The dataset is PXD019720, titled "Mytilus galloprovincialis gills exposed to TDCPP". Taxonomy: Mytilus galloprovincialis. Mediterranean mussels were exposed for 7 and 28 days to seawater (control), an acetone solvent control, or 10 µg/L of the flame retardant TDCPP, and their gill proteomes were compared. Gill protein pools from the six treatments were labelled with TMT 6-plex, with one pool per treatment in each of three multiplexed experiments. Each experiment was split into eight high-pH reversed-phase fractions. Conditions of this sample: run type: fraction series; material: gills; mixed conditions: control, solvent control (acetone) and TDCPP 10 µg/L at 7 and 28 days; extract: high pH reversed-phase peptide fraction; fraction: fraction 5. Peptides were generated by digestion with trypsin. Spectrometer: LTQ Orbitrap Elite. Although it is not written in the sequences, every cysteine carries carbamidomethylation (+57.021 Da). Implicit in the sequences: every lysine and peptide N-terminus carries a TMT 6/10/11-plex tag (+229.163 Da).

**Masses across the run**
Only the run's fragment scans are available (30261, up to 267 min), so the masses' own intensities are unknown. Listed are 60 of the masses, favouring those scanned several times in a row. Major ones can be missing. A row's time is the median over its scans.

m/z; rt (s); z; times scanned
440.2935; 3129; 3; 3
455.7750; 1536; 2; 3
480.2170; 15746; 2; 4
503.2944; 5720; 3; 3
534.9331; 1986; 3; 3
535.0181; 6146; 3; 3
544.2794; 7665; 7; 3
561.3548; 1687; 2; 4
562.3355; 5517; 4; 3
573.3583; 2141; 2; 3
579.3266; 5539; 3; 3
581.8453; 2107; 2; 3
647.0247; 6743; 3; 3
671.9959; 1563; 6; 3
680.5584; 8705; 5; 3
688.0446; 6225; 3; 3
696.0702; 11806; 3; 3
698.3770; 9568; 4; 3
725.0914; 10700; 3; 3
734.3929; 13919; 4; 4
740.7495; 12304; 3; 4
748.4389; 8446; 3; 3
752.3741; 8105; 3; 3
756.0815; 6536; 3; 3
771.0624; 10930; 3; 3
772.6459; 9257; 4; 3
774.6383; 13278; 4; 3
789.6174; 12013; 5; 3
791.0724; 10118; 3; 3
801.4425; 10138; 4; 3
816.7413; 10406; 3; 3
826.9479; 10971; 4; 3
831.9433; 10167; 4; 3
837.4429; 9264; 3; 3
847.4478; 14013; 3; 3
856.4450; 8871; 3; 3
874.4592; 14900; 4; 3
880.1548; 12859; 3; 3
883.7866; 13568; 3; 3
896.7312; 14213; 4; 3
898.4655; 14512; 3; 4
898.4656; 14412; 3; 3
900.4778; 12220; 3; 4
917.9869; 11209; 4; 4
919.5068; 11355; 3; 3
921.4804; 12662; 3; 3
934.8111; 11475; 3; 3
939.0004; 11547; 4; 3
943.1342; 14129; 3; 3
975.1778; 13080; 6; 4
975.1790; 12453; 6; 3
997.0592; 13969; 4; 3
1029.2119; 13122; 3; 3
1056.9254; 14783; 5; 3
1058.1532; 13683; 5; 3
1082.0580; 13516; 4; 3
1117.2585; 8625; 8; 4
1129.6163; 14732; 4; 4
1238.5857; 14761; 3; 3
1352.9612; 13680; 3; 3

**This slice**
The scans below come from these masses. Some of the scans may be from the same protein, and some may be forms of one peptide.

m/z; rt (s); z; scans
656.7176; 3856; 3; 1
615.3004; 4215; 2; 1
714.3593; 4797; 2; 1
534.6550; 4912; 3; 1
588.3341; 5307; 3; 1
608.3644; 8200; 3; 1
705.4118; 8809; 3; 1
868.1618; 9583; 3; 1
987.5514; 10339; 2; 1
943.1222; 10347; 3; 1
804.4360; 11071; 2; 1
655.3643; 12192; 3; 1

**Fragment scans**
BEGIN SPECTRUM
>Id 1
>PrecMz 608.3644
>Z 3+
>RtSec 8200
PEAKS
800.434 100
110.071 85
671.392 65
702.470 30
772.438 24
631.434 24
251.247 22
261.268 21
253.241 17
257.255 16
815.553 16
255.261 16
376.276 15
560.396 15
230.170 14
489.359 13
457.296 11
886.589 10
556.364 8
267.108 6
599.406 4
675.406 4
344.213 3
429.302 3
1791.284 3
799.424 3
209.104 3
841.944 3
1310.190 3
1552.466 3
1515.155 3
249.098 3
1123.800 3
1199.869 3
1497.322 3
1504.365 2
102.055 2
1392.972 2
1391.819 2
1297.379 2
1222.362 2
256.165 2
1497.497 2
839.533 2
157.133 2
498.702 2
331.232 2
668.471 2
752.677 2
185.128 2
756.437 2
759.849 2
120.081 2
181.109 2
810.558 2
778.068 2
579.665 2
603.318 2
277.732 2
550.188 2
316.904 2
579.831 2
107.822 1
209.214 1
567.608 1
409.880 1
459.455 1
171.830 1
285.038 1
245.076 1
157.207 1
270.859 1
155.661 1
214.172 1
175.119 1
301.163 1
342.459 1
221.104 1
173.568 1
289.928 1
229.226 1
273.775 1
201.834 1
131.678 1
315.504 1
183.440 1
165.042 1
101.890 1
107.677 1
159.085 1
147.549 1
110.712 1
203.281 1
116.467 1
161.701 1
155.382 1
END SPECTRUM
Candidate peptides:
1) GGLVDEHALAAALK - 99%
Peak annotations: y1+ (376.276) | y2+ (489.359) | y3+ (560.396) | y4+ (631.434) | y5+ (702.470) | y6+ (815.553) | y7+ (886.589) | b2+ (344.213) | b3+ (457.296) | b4+ (556.364) | b5+ (671.392) | b6+ (800.434) | a3+ (429.302) | a6+ (772.438) | AL-CO internal (157.133) | HA-CO internal (181.109) | AL internal (185.128) | HA internal (209.104) | DE internal (245.076) | EH-H2O internal (249.098) | ALA internal (256.165) | EH internal (267.108) | immonium E (102.055) | immonium H (110.071) | cleaved tag (230.170)

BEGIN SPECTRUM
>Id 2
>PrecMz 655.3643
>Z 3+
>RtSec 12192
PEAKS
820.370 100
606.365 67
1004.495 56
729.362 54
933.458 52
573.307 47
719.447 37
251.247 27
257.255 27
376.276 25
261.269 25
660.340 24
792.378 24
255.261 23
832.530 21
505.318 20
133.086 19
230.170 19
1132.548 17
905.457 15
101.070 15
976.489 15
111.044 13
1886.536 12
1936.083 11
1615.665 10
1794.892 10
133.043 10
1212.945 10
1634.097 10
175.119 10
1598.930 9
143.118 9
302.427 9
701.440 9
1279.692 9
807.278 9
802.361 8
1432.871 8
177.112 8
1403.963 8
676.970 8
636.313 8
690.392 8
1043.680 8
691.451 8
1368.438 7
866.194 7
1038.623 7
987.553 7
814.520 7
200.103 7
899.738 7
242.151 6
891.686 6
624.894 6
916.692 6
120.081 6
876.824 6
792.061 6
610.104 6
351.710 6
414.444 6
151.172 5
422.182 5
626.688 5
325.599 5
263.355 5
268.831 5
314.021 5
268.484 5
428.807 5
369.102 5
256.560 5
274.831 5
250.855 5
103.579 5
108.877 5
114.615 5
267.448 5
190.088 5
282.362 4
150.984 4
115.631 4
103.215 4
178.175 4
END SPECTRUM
Candidate peptides:
1) DLDSCLAQLLTEK - 99%
Peak annotations: y1+ (376.276) | y2+ (505.318) | y3+ (606.365) | y4+ (719.447) | y5+ (832.530) | b3+ (573.307) | b4+ (660.340) | b5+ (820.370) | b6+ (933.458) | b7+ (1004.495) | b8+ (1132.548) | y4-H2O+ (701.440) | y5-H2O+ (814.520) | b5-H2O+ (802.361) | a5+ (792.378) | a6+ (905.457) | AQ internal (200.103) | QL internal (242.151) | immonium Q (101.070) | immonium C(cam) (133.043) | cleaved tag (230.170)

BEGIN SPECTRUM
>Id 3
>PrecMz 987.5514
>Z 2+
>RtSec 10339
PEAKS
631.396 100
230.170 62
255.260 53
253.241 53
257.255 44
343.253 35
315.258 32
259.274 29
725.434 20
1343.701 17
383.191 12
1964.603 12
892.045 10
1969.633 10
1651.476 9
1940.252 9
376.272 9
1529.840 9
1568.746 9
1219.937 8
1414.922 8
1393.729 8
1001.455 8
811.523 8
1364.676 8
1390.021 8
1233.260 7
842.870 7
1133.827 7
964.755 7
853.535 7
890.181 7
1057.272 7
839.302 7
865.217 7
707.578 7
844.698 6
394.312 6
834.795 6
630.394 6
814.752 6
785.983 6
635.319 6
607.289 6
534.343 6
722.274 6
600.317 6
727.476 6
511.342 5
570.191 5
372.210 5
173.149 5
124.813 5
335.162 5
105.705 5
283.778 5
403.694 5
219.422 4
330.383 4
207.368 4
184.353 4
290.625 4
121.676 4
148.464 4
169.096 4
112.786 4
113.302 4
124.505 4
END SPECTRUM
Candidate peptides:
1) LPAVDLFENDPGTK - 99%
Peak annotations: y1+ (376.272) | y3+ (534.343) | y4+ (631.396) | y10+ (1364.676) | b1+ (343.253) | b3+ (511.342) | b5+ (725.434) | b10+ (1343.701) | a1+ (315.258) | PAVD internal (383.191) | cleaved tag (230.170)

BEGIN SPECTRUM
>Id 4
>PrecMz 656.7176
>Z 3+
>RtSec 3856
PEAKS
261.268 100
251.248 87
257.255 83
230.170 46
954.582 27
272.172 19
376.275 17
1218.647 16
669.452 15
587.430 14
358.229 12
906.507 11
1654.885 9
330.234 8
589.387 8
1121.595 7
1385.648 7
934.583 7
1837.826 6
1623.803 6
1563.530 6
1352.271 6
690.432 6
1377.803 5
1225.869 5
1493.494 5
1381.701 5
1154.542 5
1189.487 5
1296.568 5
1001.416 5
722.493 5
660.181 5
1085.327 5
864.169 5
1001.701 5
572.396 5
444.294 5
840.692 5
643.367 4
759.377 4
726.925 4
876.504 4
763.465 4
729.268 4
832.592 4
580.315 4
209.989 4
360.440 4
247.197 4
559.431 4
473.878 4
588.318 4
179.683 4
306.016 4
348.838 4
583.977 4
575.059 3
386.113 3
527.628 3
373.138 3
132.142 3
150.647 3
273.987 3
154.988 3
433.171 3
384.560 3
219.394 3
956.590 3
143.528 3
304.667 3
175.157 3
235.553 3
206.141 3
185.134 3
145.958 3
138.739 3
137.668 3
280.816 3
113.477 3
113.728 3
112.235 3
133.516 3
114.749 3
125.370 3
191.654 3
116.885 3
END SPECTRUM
Candidate peptides:
1) KYPSQSETNVK - 90%
Peak annotations: y1+ (376.275) | y3+ (589.387) | y4+ (690.432) | y6+ (906.507) | y8+ (1121.595) | y9+ (1218.647) | y10+ (1381.701) | b1+ (587.430) | b4+ (934.583) | a1+ (559.431) | a2+ (722.493) | cleaved tag (230.170)

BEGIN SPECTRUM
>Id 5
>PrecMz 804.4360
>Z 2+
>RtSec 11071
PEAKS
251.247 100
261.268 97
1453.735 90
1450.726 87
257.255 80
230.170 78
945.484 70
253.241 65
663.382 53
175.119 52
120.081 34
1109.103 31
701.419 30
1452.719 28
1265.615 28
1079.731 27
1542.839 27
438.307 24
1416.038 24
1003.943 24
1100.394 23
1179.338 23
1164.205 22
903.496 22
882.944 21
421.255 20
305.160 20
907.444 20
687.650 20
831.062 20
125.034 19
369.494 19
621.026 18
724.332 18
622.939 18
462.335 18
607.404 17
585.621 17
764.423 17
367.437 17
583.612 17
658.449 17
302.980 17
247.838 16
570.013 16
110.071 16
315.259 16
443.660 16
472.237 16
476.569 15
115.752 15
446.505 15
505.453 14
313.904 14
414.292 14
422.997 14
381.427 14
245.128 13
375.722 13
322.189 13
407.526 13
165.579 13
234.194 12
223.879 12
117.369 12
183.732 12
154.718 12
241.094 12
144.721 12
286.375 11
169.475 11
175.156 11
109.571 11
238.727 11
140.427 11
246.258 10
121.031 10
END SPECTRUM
Candidate peptides:
1) LATWEDIEVFR - 90%
Peak annotations: y1+ (175.119) | y2+ (322.189) | y3+ (421.255) | y5+ (663.382) | y7+ (907.444) | y10+ (1265.615) | b2+ (414.292) | b4+ (701.419) | b6+ (945.484) | y2-NH3+ (305.160) | a1+ (315.259) | immonium F (120.081) | cleaved tag (230.170)

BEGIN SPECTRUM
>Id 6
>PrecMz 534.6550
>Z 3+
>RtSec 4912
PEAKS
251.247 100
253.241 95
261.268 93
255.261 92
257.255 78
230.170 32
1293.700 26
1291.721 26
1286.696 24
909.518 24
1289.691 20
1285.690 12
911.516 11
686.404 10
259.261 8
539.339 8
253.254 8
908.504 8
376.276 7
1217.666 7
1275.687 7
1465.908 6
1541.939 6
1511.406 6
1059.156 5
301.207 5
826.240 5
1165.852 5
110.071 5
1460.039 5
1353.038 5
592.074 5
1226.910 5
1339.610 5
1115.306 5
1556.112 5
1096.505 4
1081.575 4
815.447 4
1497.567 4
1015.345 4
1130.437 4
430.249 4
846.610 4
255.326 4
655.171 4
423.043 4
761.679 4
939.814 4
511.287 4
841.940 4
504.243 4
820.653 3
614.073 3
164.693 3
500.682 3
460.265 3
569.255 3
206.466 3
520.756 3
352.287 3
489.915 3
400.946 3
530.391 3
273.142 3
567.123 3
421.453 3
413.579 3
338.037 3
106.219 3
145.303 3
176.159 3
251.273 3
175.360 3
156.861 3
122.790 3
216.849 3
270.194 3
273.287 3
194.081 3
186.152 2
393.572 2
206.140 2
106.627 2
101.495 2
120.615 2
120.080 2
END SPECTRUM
Candidate peptides:
1) AEKEFYK - 90%
Peak annotations: y1+ (376.276) | y2+ (539.339) | y3+ (686.404) | y4+ (815.447) | b1+ (301.207) | b2+ (430.249) | immonium F (120.080) | cleaved tag (230.170)

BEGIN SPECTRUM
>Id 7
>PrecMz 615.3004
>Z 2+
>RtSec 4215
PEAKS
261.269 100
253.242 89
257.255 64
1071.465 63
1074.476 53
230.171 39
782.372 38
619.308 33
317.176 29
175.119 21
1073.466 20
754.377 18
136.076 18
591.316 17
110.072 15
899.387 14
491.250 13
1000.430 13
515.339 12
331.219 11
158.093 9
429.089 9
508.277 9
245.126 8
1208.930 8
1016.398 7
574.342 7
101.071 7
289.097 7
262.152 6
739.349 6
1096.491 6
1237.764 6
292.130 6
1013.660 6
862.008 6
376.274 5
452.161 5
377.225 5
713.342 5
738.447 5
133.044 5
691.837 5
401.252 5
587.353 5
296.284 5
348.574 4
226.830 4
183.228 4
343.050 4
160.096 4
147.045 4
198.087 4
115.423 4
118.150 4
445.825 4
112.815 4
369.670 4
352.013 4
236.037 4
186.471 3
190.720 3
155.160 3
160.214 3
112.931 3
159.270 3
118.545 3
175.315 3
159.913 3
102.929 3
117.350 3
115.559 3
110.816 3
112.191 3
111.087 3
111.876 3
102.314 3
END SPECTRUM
Candidate peptides:
1) TCQYWSR - 98%
Peak annotations: y1+ (175.119) | y2+ (262.152) | y5+ (739.349) | y6+ (899.387) | b1+ (331.219) | b2+ (491.250) | b3+ (619.308) | b4+ (782.372) | y1-NH3+ (158.093) | y2-NH3+ (245.126) | a3+ (591.316) | a4+ (754.377) | CQY internal (452.161) | immonium Q (101.071) | immonium C(cam) (133.044) | immonium Y (136.076) | cleaved tag (230.171)

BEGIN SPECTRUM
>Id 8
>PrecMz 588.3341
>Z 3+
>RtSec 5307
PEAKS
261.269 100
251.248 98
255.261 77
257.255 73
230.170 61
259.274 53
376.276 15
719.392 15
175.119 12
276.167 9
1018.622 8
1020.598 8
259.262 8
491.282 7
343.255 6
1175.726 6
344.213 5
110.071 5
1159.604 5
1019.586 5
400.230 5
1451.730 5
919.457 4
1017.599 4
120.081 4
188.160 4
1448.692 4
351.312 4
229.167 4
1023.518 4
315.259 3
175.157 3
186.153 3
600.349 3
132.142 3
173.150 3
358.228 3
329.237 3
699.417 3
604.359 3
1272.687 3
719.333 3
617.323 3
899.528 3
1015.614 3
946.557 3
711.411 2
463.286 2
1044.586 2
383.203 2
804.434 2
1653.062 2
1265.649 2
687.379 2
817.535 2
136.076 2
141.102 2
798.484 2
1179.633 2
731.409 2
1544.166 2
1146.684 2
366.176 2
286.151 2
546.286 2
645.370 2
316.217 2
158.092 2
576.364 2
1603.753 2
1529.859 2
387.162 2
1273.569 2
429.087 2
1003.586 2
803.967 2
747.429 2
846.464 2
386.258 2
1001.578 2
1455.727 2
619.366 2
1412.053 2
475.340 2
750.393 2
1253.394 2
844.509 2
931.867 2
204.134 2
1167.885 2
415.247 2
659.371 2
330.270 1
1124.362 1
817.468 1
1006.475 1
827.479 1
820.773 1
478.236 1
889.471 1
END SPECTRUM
Candidate peptides:
1) NFLDAESKPQR - 90%
Peak annotations: y1+ (175.119) | y3+ (400.230) | y5+ (844.509) | y7+ (1044.586) | y8+ (1159.604) | y9+ (1272.687) | b1+ (344.213) | b2+ (491.282) | b3+ (604.359) | b4+ (719.392) | b6+ (919.457) | b7+ (1006.475) | y1-NH3+ (158.092) | y2-NH3+ (286.151) | y3-NH3+ (383.203) | y5-NH3+ (827.479) | a1+ (316.217) | a2+ (463.286) | a3+ (576.364) | immonium F (120.081) | cleaved tag (230.170)

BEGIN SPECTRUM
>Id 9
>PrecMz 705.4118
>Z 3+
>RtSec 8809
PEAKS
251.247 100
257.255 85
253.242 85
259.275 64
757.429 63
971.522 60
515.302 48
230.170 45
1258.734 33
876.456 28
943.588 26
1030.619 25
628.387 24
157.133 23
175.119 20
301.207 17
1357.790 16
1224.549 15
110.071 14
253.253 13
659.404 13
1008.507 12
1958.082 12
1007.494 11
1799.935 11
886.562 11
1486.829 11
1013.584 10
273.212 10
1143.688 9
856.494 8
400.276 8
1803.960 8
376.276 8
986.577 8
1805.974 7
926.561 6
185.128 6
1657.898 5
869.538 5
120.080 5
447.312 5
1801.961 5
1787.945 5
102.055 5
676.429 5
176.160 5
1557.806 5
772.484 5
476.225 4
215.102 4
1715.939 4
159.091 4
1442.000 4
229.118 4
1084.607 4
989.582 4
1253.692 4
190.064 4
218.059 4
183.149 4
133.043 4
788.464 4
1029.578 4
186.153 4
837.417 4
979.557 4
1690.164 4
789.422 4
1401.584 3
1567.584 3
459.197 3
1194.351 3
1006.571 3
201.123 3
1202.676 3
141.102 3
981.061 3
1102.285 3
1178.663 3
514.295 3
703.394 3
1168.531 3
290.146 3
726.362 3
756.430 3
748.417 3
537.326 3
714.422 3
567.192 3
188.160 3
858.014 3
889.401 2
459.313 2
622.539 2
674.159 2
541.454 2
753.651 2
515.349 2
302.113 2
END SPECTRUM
Candidate peptides:
1) AVDLEVDLSGPLGSKR - 99%
Peak annotations: y1+ (175.119) | y4+ (676.429) | y6+ (886.562) | y7+ (943.588) | y8+ (1030.619) | y10+ (1258.734) | y11+ (1357.790) | y12+ (1486.829) | b1+ (301.207) | b2+ (400.276) | b3+ (515.302) | b4+ (628.387) | b5+ (757.429) | b6+ (856.494) | b7+ (971.522) | b8+ (1084.607) | y2-NH3+ (515.349) | y4-NH3+ (659.404) | y5-NH3+ (772.484) | y6-NH3+ (869.538) | y7-NH3+ (926.561) | y8-NH3+ (1013.584) | a1+ (273.212) | immonium E (102.055) | cleaved tag (230.170)

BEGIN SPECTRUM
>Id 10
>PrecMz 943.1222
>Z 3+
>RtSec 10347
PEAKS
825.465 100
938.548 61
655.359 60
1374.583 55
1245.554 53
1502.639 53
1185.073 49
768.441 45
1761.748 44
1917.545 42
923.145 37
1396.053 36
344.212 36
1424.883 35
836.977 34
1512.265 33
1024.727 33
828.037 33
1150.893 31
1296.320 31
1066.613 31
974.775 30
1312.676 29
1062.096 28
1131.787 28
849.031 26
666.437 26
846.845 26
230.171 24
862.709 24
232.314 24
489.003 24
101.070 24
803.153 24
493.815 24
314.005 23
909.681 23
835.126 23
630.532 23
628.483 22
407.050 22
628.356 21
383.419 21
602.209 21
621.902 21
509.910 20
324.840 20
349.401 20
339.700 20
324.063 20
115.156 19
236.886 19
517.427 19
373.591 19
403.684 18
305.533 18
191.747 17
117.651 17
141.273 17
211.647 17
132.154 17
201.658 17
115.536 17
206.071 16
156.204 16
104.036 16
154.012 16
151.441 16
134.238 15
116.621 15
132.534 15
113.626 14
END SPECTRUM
Candidate peptides:
1) NPVDIGIQCVQEMSEHEINTER - 90%
Peak annotations: y10+ (1245.554) | y11+ (1374.583) | y12+ (1502.639) | y14+ (1761.748) | b1+ (344.212) | b4+ (655.359) | b5+ (768.441) | b6+ (825.465) | b7+ (938.548) | b8+ (1066.613) | immonium Q (101.070) | cleaved tag (230.171)

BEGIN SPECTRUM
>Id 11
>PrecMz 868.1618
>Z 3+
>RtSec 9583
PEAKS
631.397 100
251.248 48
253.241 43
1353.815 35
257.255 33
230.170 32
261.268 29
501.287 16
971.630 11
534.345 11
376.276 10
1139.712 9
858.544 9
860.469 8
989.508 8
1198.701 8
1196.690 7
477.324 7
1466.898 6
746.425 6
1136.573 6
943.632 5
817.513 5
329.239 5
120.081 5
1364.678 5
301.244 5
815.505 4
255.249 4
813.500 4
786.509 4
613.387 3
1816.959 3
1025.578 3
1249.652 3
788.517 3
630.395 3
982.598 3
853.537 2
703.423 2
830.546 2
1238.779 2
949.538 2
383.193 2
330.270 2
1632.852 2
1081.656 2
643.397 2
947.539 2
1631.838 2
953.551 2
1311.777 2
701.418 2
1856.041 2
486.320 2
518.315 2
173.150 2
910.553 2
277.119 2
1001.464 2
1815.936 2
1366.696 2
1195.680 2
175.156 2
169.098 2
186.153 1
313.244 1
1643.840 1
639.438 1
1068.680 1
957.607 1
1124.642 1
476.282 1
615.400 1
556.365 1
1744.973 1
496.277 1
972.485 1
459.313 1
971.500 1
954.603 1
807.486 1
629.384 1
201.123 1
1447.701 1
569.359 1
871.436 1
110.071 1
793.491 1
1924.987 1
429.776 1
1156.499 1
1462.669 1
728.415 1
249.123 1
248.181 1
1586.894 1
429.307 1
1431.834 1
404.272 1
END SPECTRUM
Against scan 3, this peptide measures about 628.38 Da heavier. Shared peaks include scan 3's y1+, y3+, y4+ and y10+. Moved by the same mass: scan 3's b1+ to 971.630 (b5+ here), b3+ to 1139.712 (b7+ here), b5+ to 1353.815 (b9+ here).
Candidate peptides:
1) VGDKLPAVDLFENDPGTK - 99%
Peak annotations: y1+ (376.276) | y2+ (477.324) | y3+ (534.345) | y4+ (631.397) | y5+ (746.425) | y6+ (860.469) | y7+ (989.508) | y8+ (1136.573) | y9+ (1249.652) | y10+ (1364.678) | y13+ (1631.838) | b1+ (329.239) | b3+ (501.287) | b4+ (858.544) | b4++ (429.776) | b5+ (971.630) | b5++ (486.320) | b6+ (1068.680) | b7+ (1139.712) | b8+ (1238.779) | b9+ (1353.815) | b10+ (1466.898) | b11++ (807.486) | y2-H2O+ (459.313) | y4-H2O+ (613.387) | y5-H2O+ (728.415) | y7-H2O+ (971.500) | y7-NH3+ (972.485) | b5-NH3+ (954.603) | a1+ (301.244) | a4+ (830.546) | a5+ (943.632) | PA internal (169.098) | FE-CO internal (249.123) | FE internal (277.119) | PAVD internal (383.193) | PAVDL internal (496.277) | KLPA internal (639.438) | GDKL internal (643.397) | immonium F (120.081) | cleaved tag (230.170) | y13+ M+1 (1632.852)

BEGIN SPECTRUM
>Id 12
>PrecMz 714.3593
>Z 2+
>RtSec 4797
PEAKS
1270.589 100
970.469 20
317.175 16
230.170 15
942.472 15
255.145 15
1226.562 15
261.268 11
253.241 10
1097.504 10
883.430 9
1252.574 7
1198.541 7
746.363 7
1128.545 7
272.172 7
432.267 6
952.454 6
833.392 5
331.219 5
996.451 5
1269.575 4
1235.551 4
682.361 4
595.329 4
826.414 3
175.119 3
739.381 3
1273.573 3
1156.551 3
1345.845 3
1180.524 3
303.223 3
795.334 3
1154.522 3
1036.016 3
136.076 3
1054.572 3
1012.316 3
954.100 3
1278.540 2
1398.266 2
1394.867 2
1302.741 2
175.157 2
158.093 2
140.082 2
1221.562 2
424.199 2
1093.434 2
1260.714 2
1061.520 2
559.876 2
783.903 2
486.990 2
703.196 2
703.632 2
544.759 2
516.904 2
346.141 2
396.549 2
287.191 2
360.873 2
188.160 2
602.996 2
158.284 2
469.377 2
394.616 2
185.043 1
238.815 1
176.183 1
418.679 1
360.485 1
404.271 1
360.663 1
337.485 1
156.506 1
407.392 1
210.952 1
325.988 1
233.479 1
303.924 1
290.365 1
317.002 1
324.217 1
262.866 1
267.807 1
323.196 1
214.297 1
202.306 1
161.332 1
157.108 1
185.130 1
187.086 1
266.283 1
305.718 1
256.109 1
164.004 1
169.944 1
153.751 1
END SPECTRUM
Candidate peptides:
1) TTYSGSGSWPR - 99%
Peak annotations: y1+ (175.119) | y2+ (272.172) | y7+ (746.363) | y8+ (833.392) | y9+ (996.451) | y10+ (1097.504) | b1+ (331.219) | b2+ (432.267) | b3+ (595.329) | b4+ (682.361) | b5+ (739.381) | b6+ (826.414) | b7+ (883.430) | b8+ (970.469) | b9+ (1156.551) | y1-H2O+ (157.108) | y1-NH3+ (158.093) | y2-NH3+ (255.145) | b8-H2O+ (952.454) | a1+ (303.223) | a2+ (404.271) | a8+ (942.472) | immonium Y (136.076) | cleaved tag (230.170)

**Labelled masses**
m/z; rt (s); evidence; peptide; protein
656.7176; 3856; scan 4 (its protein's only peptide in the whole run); KYPSQSETNVK; Uncharacterized protein (A0A8B6H1F0) (rests on one peptide)
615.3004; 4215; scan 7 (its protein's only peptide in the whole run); TCQYWSR; Kringle domain-containing protein (A0A8B6EPS3) (rests on one peptide)
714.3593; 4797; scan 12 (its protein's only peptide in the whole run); TTYSGSGSWPR; apelP (rests on one peptide)
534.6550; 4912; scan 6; AEKEFYK; Dynein intermediate chain 2, axonemal (A0A8B6HJV7)
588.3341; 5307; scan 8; NFLDAESKPQR; Ubiquitin-like domain-containing protein (A0A8B6GIZ8)
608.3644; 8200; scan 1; GGLVDEHALAAALK; C-terminal-binding protein 2 (A0A8B6H0Z8)
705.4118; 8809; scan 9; AVDLEVDLSGPLGSKR; Peroxiredoxin-5 (A0A8B6GKK6)
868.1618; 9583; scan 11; VGDKLPAVDLFENDPGTK; Peroxiredoxin-5 (A0A8B6GKK6)
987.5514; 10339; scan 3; LPAVDLFENDPGTK; Peroxiredoxin-5 (A0A8B6GKK6)
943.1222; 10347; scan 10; NPVDIGIQCVQEMSEHEINTER; Dynein intermediate chain 2, axonemal (A0A8B6HJV7)
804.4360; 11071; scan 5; LATWEDIEVFR; Ubiquitin-like domain-containing protein (A0A8B6GIZ8)
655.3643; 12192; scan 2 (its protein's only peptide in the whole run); DLDSCLAQLLTEK; Actin (A0A8B6ERQ9) (rests on one peptide)

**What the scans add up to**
- Scans 3, 9 and 11: 3 peptides of Peroxiredoxin-5 (MGAL_10B088510, A0A8B6GKK6). These scans cover residues 36-53 and 138-153 of its 190 residues.
- Scans 5 and 8: 2 peptides of Ubiquitin-like domain-containing protein (MGAL_10B066642, A0A8B6GIZ8). These scans cover residues 233-243 and 301-311 of its 500 residues.
- Scans 6 and 10: 2 peptides of Dynein intermediate chain 2, axonemal (MGAL_10B003073, A0A8B6HJV7). These scans cover residues 45-66 and 551-557 of its 614 residues.